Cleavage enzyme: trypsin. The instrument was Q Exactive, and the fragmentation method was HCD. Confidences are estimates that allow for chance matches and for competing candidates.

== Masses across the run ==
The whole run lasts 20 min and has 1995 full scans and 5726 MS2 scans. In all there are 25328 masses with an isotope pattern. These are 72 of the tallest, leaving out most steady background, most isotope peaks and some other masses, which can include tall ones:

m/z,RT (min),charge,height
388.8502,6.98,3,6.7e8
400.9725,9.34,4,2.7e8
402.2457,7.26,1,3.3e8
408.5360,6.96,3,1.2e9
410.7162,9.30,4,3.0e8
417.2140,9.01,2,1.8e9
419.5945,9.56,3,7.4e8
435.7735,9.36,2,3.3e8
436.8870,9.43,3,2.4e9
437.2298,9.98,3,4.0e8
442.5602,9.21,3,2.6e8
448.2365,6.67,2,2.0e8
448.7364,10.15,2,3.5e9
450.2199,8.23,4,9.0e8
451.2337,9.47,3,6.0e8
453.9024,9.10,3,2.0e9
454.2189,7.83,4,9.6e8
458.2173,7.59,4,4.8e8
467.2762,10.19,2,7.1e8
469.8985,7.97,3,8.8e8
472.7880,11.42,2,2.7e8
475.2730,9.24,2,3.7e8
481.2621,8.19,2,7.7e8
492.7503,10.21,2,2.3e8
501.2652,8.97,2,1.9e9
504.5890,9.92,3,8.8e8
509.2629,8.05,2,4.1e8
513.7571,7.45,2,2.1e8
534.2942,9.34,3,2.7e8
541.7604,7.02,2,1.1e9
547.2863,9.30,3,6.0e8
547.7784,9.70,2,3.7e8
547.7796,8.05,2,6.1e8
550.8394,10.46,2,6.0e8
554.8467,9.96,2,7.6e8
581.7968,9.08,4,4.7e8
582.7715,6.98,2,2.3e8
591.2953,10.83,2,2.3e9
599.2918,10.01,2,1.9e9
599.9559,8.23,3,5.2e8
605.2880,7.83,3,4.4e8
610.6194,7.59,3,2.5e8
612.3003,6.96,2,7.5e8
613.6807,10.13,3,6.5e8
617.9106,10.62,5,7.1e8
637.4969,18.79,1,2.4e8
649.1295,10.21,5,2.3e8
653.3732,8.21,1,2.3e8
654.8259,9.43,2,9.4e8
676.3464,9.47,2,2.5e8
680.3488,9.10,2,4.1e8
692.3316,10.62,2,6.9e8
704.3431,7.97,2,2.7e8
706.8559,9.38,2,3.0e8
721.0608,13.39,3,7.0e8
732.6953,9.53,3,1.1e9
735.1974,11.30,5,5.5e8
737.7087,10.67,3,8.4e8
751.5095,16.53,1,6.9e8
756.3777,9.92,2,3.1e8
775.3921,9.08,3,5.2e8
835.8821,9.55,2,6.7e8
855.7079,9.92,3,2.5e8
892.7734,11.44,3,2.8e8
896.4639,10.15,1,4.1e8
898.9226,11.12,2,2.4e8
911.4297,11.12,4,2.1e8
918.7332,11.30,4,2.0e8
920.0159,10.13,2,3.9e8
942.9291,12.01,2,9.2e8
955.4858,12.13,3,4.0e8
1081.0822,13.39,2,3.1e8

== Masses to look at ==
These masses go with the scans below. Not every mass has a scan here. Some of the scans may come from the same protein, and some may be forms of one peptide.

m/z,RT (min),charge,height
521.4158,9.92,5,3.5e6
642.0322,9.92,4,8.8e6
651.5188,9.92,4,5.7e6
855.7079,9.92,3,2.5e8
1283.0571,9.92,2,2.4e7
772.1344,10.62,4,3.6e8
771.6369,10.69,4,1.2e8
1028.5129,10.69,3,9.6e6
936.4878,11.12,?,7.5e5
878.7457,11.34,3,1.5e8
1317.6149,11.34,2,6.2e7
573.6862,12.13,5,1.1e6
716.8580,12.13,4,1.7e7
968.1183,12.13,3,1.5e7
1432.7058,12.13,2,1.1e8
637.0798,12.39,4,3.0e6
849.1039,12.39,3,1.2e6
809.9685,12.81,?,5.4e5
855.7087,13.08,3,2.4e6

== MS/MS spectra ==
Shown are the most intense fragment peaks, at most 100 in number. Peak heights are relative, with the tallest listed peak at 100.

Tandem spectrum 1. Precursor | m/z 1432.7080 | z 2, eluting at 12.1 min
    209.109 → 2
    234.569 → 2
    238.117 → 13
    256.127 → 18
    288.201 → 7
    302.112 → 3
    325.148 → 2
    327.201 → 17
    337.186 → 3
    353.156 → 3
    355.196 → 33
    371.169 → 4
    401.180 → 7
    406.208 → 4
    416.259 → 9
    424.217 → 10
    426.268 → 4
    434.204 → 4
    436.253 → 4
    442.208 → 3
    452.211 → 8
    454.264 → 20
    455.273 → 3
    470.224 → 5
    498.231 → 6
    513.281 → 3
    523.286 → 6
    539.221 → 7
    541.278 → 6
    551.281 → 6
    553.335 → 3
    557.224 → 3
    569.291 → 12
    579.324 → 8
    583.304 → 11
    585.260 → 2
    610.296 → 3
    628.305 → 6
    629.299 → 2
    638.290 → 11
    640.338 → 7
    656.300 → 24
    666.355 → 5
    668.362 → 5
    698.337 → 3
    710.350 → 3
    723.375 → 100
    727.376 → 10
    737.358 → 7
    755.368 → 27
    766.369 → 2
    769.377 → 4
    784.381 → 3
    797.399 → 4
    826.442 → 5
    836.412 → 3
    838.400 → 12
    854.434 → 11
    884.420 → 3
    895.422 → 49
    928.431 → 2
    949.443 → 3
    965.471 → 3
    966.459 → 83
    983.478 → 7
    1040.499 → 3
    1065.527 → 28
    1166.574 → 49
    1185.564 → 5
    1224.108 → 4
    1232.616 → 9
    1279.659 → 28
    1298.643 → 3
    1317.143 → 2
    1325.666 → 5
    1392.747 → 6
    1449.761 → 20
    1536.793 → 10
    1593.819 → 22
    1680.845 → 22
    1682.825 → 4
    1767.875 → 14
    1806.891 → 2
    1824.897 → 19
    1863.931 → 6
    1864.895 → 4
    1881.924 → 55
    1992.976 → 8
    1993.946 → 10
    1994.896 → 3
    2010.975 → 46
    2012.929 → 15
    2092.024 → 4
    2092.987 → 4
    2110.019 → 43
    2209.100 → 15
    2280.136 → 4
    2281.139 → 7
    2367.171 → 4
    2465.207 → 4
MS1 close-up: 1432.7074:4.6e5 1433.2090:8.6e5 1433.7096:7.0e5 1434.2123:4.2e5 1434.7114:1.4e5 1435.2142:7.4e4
Likeliest peptide: VDWPSAVVEGGSSGSGLLTVAGDGSYQLR
Confidence in the match: confident
Annotation: 723.38 is y6, 966.46 is y9, 1881.92 is y20, 895.42 is y8, 1166.57 is y11, 2010.98 is y21, 2110.02 is y22, 355.20 is int PSAV, 1279.66 is y12, 1065.53 is y10, 755.37 is b7, 656.30 is b6, 1593.82 is y16, 1680.85 is y17, 454.26 is int PSAVV, 1449.76 is y14, 1824.90 is y19, 256.13 is int PSA, 2209.10 is y23, 1767.88 is y18, 238.12 is int PSA-H2O, 838.40 is y7, 854.43 is b8, 638.29 is b6-H2O, 583.30 is int PSAVVE, 1536.79 is y15, 1993.95 is y21-NH3, 727.38 is a7, 416.26 is y3, 1232.62 is y26++, 579.32 is y4, 401.18 is b3, 737.36 is b7-H2O, 288.20 is y2, 983.48 is b9, 2281.14 is y24 13C, 1392.75 is y13, 498.23 is b4, 628.31 is a6, 666.36 is y5, 826.44 is a8, 2367.17 is y25, 1864.90 is y20-NH3, 1224.11 is y26-NH3++, 2280.14 is y24, 2092.02 is y22-H2O, 2092.99 is y22-NH3, 371.17 is int WPS, 302.11 is int DW, 442.21 is int WPSA, 1040.50 is b10, 965.47 is b9-H2O, 1317.14 is y27-NH3++, 585.26 is b5, 1806.89 is y19-H2O

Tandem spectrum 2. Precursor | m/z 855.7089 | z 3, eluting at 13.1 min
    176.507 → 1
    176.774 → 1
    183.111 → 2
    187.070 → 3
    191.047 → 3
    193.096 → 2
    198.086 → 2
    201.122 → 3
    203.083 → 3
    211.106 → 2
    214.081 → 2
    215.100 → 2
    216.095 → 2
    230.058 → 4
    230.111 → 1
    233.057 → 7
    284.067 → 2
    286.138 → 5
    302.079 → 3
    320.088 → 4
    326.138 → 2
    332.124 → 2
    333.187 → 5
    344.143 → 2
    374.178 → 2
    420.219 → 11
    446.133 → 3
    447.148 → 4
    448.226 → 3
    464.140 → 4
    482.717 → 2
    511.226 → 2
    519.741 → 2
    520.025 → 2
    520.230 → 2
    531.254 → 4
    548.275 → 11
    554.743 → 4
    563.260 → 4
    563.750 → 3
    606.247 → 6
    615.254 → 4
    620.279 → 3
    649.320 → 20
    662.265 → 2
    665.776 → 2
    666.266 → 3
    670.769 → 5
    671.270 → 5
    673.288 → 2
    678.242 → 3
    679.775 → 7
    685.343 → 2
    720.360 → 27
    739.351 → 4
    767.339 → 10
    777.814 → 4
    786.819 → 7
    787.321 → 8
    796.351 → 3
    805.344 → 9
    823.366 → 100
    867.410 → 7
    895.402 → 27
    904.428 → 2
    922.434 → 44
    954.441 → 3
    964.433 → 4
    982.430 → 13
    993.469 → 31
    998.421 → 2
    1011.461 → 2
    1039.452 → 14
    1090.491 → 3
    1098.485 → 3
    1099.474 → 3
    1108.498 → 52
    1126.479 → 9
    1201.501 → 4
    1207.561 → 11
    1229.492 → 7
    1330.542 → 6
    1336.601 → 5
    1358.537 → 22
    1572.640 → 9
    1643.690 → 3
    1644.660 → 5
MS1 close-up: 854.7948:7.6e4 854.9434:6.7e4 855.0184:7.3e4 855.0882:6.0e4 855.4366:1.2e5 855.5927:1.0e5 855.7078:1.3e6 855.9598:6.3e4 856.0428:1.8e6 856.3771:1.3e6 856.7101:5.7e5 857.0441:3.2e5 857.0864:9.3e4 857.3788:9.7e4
Likeliest peptide: AGYRDGFGASGSCEVDAVCATQSGTR
Confidence in the match: confident
Annotation: 823.37 is y8, 1108.50 is y11, 922.43 is y9, 993.47 is y10, 895.40 is b9, 720.36 is y7, 1358.54 is b14, 649.32 is y6, 1039.45 is b11, 982.43 is b10, 1207.56 is y12, 420.22 is y4, 548.28 is y5, 767.34 is b7, 1126.48 is b12, 805.34 is y8-H2O, 1572.64 is b16, 787.32 is b16++ 13C, 679.78 is b14++, 786.82 is b16++, 867.41 is a9, 233.06 is int CE, 1229.49 is b13, 1330.54 is a14, 606.25 is b13-H2O++, 671.27 is b14-NH3++, 286.14 is int VDA, 333.19 is y3, 670.77 is b14-H2O++, 1336.60 is y13, 615.25 is b13++, 320.09 is int SCE, 554.74 is b12-H2O++, 1201.50 is a13, 777.81 is b16-H2O++, 964.43 is b10-H2O, 447.15 is int CEVD, 739.35 is a7, 563.26 is b5, 531.25 is y5-NH3, 448.23 is b4, 620.28 is b6, 1098.49 is a12, 187.07 is int DA, 954.44 is a10, 203.08 is int VC, 302.08 is int SCE-H2O, 563.75 is b12++, 1643.69 is b17, 1090.49 is y11-H2O, 191.05 is int SC, 344.14 is int EVD, 1011.46 is a11, 904.43 is y9-H2O, 215.10 is int VD, 520.23 is b11++, 511.23 is b11-H2O++, 216.10 is int QS, 332.12 is int CEV, 482.72 is b10-H2O++, 198.09 is int QS-H2O, 230.11 is int TQ

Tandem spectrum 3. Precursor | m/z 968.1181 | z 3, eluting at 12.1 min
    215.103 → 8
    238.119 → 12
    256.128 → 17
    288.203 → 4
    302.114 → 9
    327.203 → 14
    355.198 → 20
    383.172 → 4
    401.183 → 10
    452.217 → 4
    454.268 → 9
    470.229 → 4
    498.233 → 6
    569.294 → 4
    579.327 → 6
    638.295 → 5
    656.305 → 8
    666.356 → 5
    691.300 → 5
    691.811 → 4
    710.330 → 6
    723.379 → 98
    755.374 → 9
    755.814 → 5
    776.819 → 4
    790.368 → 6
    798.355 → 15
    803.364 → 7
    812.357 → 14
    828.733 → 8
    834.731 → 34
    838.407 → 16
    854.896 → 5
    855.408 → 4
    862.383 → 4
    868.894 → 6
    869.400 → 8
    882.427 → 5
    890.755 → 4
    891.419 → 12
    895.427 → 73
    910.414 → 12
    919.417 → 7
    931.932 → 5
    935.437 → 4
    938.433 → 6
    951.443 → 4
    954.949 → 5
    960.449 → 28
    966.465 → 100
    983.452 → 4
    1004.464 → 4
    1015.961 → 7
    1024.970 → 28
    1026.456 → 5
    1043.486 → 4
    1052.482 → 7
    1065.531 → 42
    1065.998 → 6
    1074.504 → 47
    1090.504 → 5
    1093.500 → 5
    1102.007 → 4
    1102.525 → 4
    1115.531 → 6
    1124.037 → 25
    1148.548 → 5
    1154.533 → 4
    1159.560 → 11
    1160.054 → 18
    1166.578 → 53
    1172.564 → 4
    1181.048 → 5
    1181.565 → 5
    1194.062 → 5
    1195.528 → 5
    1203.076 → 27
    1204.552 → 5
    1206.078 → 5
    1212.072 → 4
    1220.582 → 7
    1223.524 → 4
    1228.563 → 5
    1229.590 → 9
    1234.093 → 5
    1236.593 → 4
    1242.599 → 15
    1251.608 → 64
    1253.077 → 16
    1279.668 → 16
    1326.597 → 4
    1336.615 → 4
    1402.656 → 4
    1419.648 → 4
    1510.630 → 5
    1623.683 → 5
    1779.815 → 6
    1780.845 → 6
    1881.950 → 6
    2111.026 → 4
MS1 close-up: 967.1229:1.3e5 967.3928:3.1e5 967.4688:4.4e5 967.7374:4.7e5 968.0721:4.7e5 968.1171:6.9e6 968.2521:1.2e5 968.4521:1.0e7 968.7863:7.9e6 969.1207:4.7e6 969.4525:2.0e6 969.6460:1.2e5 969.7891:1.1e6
Compared with scan 1, the neutral mass is about 37.93 Da heavier. Shared peaks include that scan's y6, y7, y8, y9, y10, y11, y12 and y20. Moved by the same mass, divided by the ion's charge: scan 1's y26++ to 1251.61.
Likeliest peptide: VDWPSAVVEGGSSGSGLLTVAGDGSYQLR with a calcium ion in place of two protons (+37.947 Da) (unlocalised)
Confidence in the match: fairly confident
Annotation: 966.47 is y9, 723.38 is y6, 895.43 is y8, 1251.61 is y26++, 1166.58 is y11, 1074.50 is y22++, 1065.53 is y10, 834.73 is y26+++, 1024.97 is y21++, 1203.08 is y25++, 1124.04 is y23++, 355.20 is int PSAV, 1160.05 is y24++ 13C, 256.13 is int PSA, 838.41 is y7, 1279.67 is y12, 1242.60 is y26-H2O++, 238.12 is int PSA-H2O, 1159.56 is y24++, 401.18 is b3, 454.27 is int PSAVV, 755.37 is b7, 302.11 is int DW, 656.31 is b6, 215.10 is b2, 1015.96 is y21-H2O++, 498.23 is b4, 1115.53 is y23-NH3++, 1066.00 is y22-NH3++, 579.33 is y4, 1881.95 is y20, 638.30 is b6-H2O, 1623.68 is b17, 1510.63 is b16, 1194.06 is y25-H2O++, 666.36 is y5, 288.20 is y2, 383.17 is b3-H2O

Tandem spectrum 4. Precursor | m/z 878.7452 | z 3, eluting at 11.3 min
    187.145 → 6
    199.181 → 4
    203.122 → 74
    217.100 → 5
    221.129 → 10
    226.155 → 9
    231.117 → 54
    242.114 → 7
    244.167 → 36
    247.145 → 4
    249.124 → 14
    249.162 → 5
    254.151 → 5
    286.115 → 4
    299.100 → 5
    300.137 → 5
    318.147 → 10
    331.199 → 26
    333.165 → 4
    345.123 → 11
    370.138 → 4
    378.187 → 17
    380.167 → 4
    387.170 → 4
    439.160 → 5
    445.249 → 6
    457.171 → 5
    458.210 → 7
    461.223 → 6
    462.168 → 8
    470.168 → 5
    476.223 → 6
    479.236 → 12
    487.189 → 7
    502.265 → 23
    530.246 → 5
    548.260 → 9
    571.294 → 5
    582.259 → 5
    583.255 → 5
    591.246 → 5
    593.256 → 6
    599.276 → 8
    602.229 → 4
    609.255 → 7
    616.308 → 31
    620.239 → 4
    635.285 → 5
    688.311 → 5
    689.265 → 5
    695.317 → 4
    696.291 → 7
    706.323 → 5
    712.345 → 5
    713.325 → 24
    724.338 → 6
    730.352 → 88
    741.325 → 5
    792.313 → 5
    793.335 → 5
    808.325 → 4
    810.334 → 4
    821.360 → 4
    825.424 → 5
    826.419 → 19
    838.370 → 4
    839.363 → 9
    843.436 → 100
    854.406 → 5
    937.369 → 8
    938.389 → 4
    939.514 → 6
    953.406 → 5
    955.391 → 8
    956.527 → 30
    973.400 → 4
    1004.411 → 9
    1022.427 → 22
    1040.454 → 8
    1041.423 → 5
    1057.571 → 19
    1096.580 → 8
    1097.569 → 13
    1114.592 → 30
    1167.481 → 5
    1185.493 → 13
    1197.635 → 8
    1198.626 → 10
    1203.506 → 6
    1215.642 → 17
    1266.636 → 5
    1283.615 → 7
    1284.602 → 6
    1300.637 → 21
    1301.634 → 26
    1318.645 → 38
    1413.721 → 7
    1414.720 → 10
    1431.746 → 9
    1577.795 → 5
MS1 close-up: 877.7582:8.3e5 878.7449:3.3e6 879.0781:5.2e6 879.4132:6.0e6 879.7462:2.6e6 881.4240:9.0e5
Likeliest peptide: MVFTSSADGGSYICTGTLLNNGNSPK
Confidence in the match: confident
Annotation: 843.44 is y8, 730.35 is y7, 203.12 is a2, 231.12 is b2, 1318.65 is y13, 244.17 is y2, 616.31 is y6, 1114.59 is y11, 956.53 is y9, 1301.63 is y13-NH3, 331.20 is y3, 713.33 is y7-NH3, 502.27 is y5, 1022.43 is b11-H2O, 1300.64 is y13-H2O, 1057.57 is y10, 826.42 is y8-NH3, 1215.64 is y12, 378.19 is b3, 249.12 is int FT, 1185.49 is b12-H2O, 1097.57 is y11-NH3, 479.24 is b4, 1198.63 is y12-NH3, 1414.72 is y14-NH3, 221.13 is int FT-CO, 548.26 is b5-H2O, 839.36 is b8, 226.16 is y2-H2O, 1431.75 is y14, 599.28 is y6-NH3, 1197.64 is y12-H2O, 1096.58 is y11-H2O, 1413.72 is y14-H2O, 461.22 is b4-H2O, 1203.51 is b12, 724.34 is b7, 445.25 is y4, 635.29 is b6-H2O, 706.32 is b7-H2O, 217.10 is int IC, 712.35 is y7-H2O, 953.41 is b10, 825.42 is y8-H2O, 821.36 is b8-H2O, 247.15 is int VF, 380.17 is int YIC, 286.12 is int NNG

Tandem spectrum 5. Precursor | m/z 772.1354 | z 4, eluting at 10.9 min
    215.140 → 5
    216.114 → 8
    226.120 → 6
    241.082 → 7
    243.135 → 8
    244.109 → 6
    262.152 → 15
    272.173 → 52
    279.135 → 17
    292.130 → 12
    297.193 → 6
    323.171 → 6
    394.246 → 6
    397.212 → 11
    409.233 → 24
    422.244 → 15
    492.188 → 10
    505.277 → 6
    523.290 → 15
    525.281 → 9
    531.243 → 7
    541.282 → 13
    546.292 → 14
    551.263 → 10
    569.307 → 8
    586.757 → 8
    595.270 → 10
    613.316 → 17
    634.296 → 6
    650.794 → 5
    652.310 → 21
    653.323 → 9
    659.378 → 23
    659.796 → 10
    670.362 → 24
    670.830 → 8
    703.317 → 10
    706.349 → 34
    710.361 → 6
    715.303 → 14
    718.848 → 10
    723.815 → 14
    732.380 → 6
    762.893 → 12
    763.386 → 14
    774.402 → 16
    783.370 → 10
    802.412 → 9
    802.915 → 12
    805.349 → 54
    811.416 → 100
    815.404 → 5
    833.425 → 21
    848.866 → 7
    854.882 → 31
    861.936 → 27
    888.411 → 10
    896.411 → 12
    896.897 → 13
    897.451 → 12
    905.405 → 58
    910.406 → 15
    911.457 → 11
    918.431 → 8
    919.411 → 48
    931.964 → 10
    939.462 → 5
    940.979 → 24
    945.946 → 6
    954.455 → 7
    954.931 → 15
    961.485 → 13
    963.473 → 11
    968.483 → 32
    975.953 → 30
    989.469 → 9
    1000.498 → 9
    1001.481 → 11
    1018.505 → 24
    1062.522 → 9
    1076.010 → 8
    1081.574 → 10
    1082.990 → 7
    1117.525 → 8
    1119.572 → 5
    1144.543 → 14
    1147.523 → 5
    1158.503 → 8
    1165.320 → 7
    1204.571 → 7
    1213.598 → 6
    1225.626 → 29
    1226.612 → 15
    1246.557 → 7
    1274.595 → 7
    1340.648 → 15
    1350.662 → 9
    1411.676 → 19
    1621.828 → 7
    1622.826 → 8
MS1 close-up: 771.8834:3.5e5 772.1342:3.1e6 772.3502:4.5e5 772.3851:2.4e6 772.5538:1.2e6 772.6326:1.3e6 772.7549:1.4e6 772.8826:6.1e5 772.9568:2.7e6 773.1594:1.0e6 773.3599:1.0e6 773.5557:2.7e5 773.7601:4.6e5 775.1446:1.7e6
Likeliest peptide: TPPAGVFYQGWSATPIAN(+0.98)GSLGHDIHHPR picked at isotope +1
Confidence in the match: fairly confident
Annotation: 811.42 is y15++, 272.17 is y2, 706.35 is y13++, 968.48 is y8, 1225.63 is y11, 861.94 is y16++, 1018.51 is b10, 409.23 is y3, 940.98 is y18++, 670.36 is b7, 659.38 is y5, 833.43 is b8, 1411.68 is y13, 613.32 is y11++, 774.40 is y6, 1340.65 is y12, 422.24 is int PPAGV, 523.29 is b6, 546.29 is y4, 541.28 is y9++, 961.49 is b9, 762.89 is y14++, 802.92 is y15-NH3++, 897.45 is y17++, 292.13 is int YQ, 911.46 is y7, 1001.48 is b10-NH3, 397.21 is int PIAN(+0.98), 1081.57 is y9, 931.96 is y18-H2O++, 802.41 is y15-H2O++, 1350.66 is y25-H2O++, 1062.52 is y20++, 1000.50 is b10-H2O, 216.11 is int GW-CO, 569.31 is int PPAGVF, 1622.83 is y15 13C, 670.83 is y12++, 1274.60 is b12-NH3, 1204.57 is b11, 1621.83 is y15, 323.17 is int PPAG, 226.12 is int PAG, 1213.60 is b24++, 244.11 is int GW, 505.28 is b6-H2O, 815.40 is b8-H2O

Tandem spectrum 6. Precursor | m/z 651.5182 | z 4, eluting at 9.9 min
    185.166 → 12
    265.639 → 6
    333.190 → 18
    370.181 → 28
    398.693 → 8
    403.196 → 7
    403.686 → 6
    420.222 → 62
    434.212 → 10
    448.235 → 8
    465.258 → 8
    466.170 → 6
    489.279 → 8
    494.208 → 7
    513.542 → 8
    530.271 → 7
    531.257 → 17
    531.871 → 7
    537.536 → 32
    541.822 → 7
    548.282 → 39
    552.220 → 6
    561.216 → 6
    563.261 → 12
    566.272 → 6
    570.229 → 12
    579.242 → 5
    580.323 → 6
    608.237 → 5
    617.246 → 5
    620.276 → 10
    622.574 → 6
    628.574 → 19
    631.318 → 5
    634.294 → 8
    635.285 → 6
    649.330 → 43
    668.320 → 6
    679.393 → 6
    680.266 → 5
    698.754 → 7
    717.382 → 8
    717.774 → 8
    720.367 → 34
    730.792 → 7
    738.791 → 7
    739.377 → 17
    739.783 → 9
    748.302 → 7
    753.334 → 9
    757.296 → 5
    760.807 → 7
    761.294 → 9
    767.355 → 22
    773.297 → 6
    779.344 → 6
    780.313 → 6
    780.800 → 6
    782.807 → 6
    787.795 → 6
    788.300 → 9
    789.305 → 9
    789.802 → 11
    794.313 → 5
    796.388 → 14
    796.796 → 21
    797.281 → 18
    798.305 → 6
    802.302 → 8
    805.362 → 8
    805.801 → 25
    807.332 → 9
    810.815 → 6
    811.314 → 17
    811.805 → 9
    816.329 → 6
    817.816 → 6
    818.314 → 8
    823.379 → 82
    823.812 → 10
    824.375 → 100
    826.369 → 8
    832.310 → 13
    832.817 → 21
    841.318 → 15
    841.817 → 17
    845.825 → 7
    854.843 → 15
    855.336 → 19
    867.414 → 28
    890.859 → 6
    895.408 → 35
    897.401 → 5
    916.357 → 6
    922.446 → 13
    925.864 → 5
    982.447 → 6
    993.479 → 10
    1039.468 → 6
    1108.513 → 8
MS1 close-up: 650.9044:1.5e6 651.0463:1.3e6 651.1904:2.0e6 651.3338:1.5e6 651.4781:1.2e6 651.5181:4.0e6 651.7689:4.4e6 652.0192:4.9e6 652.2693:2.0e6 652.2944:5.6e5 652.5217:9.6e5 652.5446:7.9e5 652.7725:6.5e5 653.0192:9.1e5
Against scan 2, the neutral mass is about 37.94 Da heavier. Recurring here: scan 2's y4, y5, y6, y7, y8, y9, y10 and y11. Shifted by that mass, divided by the ion's charge: scan 2's b14++ to 698.75, b16++ to 805.80.
Likeliest peptide: AGYRDGFGASGSCEVDAVCATQSGTR + a calcium ion in place of two protons (+37.947 Da) (site open)
Confidence in the match: fairly confident
Annotation: 824.38 is b8, 823.38 is y8, 420.22 is y4, 649.33 is y6, 548.28 is y5, 895.41 is b9, 720.37 is y7, 867.41 is a9, 805.80 is b16++, 767.36 is b7, 832.82 is b17-NH3++, 796.80 is b16-H2O++, 333.19 is y3, 797.28 is b16-NH3++, 811.31 is y16++, 841.82 is b17++ 13C, 531.26 is y5-NH3, 841.32 is b17++, 854.84 is y17++, 832.31 is b17-H2O++, 922.45 is y9, 563.26 is b5, 993.48 is y10, 620.28 is b6, 739.78 is b15-NH3++, 1108.51 is y11, 805.36 is y8-H2O, 448.24 is b4, 530.27 is y5-H2O, 845.83 is y17-H2O++, 403.20 is y4-NH3, 698.75 is b14++, 730.79 is y14-NH3++, 1039.47 is b11, 782.81 is y15++, 890.86 is b18++, 265.64 is y5-H2O++, 403.69 is b8-H2O++, 982.45 is b10, 631.32 is y6-H2O

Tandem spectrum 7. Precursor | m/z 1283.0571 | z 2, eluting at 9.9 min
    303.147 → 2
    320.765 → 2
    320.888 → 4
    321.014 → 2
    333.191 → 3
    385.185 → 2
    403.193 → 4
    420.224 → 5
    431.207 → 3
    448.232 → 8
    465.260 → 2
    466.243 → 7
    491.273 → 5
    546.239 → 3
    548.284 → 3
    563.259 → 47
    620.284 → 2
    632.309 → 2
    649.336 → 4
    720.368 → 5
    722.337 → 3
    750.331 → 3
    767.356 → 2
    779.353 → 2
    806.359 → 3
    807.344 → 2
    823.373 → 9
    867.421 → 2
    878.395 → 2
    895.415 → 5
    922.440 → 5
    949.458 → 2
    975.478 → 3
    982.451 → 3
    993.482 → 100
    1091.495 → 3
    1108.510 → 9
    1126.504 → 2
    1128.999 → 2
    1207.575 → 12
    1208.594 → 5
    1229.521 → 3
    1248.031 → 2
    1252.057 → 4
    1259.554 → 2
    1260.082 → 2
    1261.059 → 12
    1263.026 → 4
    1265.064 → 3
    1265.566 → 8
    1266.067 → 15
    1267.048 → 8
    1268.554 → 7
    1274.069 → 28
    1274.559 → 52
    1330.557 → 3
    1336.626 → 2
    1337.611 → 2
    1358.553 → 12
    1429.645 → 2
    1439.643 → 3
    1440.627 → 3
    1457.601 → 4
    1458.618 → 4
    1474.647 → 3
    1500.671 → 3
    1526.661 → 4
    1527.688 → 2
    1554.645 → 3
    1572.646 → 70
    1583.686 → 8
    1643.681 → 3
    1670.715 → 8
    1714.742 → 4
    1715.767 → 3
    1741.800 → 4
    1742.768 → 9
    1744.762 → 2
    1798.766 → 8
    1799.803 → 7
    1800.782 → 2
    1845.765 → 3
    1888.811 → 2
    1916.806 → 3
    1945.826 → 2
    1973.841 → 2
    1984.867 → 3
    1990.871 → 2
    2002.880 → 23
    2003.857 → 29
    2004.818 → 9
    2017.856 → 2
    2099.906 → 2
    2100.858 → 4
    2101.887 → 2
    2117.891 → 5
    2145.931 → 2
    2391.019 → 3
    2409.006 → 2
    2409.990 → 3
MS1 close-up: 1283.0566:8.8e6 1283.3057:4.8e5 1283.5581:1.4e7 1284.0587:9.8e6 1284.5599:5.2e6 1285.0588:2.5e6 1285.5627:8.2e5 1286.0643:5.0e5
Same neutral mass as scan 2, at another charge, but 3 min earlier. Recurring here: that scan's y5, y7, y8, y9, y10, y11, y12 and y13.
Likeliest peptide: AGYRDGFGASGSCEVDAVCATQSGTR
Confidence in the match: confident
Annotation: 993.48 is y10, 1572.65 is b16, 1274.56 is prec-NH3++, 563.26 is b5, 1274.07 is prec-H2O++, 2002.88 is y21, 1207.58 is y12, 1358.55 is b14, 1742.77 is b18, 823.37 is y8, 1108.51 is y11, 448.23 is b4, 1670.72 is y17, 1798.77 is y19, 1583.69 is y16, 720.37 is y7, 2117.89 is y22, 895.42 is b9, 420.22 is y4, 922.44 is y9, 649.34 is y6, 403.19 is y4-NH3, 1526.66 is y15, 2100.86 is y22-NH3, 1457.60 is b15, 548.28 is y5, 982.45 is b10, 1330.56 is a14, 1643.68 is b17, 1091.50 is y11-NH3, 333.19 is y3, 750.33 is b7-NH3, 2391.02 is b25, 1229.52 is b13, 975.48 is y10-H2O, 1845.77 is b19, 806.36 is b8-H2O, 1554.65 is b16-H2O, 431.21 is b4-NH3, 1984.87 is y21-H2O, 1439.64 is y14, 1916.81 is b20, 546.24 is b5-NH3, 1336.63 is y13, 878.40 is b9-NH3, 1945.83 is y20, 632.31 is y6-NH3, 767.36 is b7, 2017.86 is b21, 2099.91 is y22-H2O, 1888.81 is a20, 1126.50 is b12, 2145.93 is b22, 620.28 is b6, 867.42 is a9, 1129.00 is y23-NH3++, 807.34 is b8-NH3

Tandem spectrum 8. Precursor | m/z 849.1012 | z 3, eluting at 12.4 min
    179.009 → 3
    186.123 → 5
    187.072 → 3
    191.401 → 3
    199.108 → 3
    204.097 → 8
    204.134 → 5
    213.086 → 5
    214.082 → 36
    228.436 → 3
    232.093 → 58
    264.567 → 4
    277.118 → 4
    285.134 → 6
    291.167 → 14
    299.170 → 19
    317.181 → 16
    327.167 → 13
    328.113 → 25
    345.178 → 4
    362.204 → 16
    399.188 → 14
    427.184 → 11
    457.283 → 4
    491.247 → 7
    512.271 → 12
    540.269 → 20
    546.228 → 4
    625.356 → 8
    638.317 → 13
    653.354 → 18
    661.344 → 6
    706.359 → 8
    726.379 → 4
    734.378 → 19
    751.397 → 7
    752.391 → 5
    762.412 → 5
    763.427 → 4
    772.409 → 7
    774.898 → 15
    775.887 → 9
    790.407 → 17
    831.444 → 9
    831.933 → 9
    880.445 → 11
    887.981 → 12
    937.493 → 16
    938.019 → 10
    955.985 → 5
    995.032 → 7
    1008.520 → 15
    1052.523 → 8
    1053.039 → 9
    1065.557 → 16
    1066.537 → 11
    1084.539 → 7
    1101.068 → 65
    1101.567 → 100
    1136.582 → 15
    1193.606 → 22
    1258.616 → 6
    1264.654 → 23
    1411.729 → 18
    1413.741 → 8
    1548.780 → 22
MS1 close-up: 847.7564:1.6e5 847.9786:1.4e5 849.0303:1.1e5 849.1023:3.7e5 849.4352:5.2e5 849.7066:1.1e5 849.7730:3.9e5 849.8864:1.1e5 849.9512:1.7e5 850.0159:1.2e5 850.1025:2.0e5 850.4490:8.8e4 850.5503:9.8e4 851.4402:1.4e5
Likeliest peptide: SGSLPDDVLLHFAGAGKEIFEASGK
Confidence in the match: confident
Annotation: 1101.57 is y21++ 13C, 1101.07 is y21++, 232.09 is b3, 214.08 is b3-H2O, 328.11 is int PDD, 1264.65 is y13, 1193.61 is y12, 1548.78 is y15, 540.27 is int PDDVL, 734.38 is y7-NH3, 653.35 is int PDDVLL, 1411.73 is y14, 1065.56 is y10, 362.20 is y4, 317.18 is a4, 774.90 is y15++, 1136.58 is y11, 1008.52 is y9, 291.17 is y3, 327.17 is b4-H2O, 638.32 is y6, 887.98 is y17++, 427.18 is int PDDV, 880.45 is y8, 831.44 is y16++, 1052.52 is y20++, 204.10 is a3, 706.36 is y14++, 491.25 is y5, 751.40 is y7, 995.03 is y19++, 285.13 is int HF, 204.13 is y2, 213.09 is int PD, 186.12 is y2-H2O, 277.12 is int FE, 345.18 is b4

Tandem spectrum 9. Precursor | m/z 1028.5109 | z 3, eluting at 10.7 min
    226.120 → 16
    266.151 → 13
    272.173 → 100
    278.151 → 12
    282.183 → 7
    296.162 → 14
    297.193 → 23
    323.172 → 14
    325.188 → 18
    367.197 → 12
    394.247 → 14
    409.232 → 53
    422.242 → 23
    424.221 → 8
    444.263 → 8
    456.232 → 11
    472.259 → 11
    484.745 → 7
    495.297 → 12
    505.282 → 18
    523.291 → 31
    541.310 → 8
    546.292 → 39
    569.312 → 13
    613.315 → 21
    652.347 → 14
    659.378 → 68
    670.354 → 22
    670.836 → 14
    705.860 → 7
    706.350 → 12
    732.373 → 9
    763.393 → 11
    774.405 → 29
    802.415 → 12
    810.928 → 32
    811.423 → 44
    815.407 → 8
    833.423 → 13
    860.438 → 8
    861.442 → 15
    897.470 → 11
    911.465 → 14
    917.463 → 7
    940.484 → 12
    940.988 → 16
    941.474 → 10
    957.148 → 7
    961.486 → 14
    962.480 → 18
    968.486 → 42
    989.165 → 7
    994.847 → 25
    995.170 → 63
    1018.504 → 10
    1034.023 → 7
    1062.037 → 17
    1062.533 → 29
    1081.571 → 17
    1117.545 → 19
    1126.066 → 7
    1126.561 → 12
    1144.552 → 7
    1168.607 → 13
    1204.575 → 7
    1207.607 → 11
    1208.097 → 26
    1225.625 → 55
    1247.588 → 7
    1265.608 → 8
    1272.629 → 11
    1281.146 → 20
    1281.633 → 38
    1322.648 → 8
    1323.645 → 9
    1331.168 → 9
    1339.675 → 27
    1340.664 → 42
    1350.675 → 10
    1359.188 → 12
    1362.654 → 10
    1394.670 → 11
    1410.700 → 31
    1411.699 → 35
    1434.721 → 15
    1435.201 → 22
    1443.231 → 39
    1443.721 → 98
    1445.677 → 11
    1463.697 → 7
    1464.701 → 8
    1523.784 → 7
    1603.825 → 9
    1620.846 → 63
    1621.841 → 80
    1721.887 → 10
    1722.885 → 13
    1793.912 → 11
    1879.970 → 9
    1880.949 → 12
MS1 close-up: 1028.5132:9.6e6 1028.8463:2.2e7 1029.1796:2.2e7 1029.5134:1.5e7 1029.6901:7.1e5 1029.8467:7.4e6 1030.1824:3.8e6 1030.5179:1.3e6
Likeliest peptide: TPPAGVFYQGWSATPIANGSLGHDIHHPR
Confidence in the match: confident
Annotation: 272.17 is y2, 1443.72 is y27++ 13C, 1621.84 is y15 13C, 659.38 is y5, 1620.85 is y15, 1225.63 is y11, 409.23 is y3, 811.42 is y15++ 13C, 968.49 is y8, 546.29 is y4, 1443.23 is y27++, 1411.70 is y13 13C, 810.93 is y15++, 523.29 is b6, 1410.70 is y13, 1062.53 is y20++ 13C, 774.41 is y6, 1339.68 is y12, 422.24 is int PPAGV, 670.35 is b7, 613.32 is y11++, 1281.15 is y23++, 1117.55 is y21-NH3++, 962.48 is y27+++, 325.19 is int PAGV, 505.28 is b6-H2O, 1081.57 is y9, 1062.04 is y20++, 940.99 is y18++ 13C, 226.12 is int PAG, 1434.72 is y27-NH3++, 861.44 is y16++, 911.47 is y7, 323.17 is int PPAG, 296.16 is b3, 961.49 is b9, 652.35 is b7-H2O, 1722.89 is y16 13C, 833.42 is b8, 1168.61 is y10, 266.15 is int PPA, 569.31 is int PPAGVF, 940.48 is y18++, 495.30 is a6, 1126.56 is y21++ 13C, 278.15 is b3-H2O, 367.20 is b4, 1359.19 is y25++, 802.42 is y15-NH3++, 1272.63 is y23-NH3++, 1394.67 is y26++, 1445.68 is b14-H2O, 1207.61 is y22++, 456.23 is y7++, 472.26 is int PAGVF, 1362.65 is b13, 1018.50 is b10, 1721.89 is y16, 1350.68 is y25-NH3++, 1603.83 is y15-NH3, 1323.65 is y12-NH3 13C, 1879.97 is y18, 424.22 is b5, 1322.65 is y12-NH3, 1464.70 is b14 13C, 815.41 is b8-H2O, 1126.07 is y21++, 1204.58 is b11, 1523.78 is y14, 484.75 is y8++, 282.18 is int PIA, 705.86 is y13++, 1463.70 is b14

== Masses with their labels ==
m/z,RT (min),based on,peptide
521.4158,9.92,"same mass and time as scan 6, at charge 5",AGYRDGFGASGSCEVDAVCATQSGTR with a calcium ion in place of two protons (+37.947 Da); the site is not settled
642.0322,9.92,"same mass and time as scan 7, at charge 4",AGYRDGFGASGSCEVDAVCATQSGTR
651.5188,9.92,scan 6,AGYRDGFGASGSCEVDAVCATQSGTR with a calcium ion in place of two protons (+37.947 Da); the site is not settled
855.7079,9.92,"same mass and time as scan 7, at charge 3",AGYRDGFGASGSCEVDAVCATQSGTR
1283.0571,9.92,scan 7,AGYRDGFGASGSCEVDAVCATQSGTR
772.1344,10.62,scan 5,TPPAGVFYQGWSATPIAN(+0.98)GSLGHDIHHPR picked at isotope +1
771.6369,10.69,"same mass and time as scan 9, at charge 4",TPPAGVFYQGWSATPIANGSLGHDIHHPR
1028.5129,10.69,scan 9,TPPAGVFYQGWSATPIANGSLGHDIHHPR
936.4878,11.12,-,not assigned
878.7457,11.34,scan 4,MVFTSSADGGSYICTGTLLNNGNSPK
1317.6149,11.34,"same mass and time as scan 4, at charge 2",MVFTSSADGGSYICTGTLLNNGNSPK
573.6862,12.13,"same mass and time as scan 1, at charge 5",VDWPSAVVEGGSSGSGLLTVAGDGSYQLR
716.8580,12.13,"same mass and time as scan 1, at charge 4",VDWPSAVVEGGSSGSGLLTVAGDGSYQLR
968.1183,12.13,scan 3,"VDWPSAVVEGGSSGSGLLTVAGDGSYQLR plus a calcium ion in place of two protons (+37.947 Da), site not determined"
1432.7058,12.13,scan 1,VDWPSAVVEGGSSGSGLLTVAGDGSYQLR
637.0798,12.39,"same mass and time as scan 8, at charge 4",SGSLPDDVLLHFAGAGKEIFEASGK
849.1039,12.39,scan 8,SGSLPDDVLLHFAGAGKEIFEASGK
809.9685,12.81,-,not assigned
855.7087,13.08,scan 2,AGYRDGFGASGSCEVDAVCATQSGTR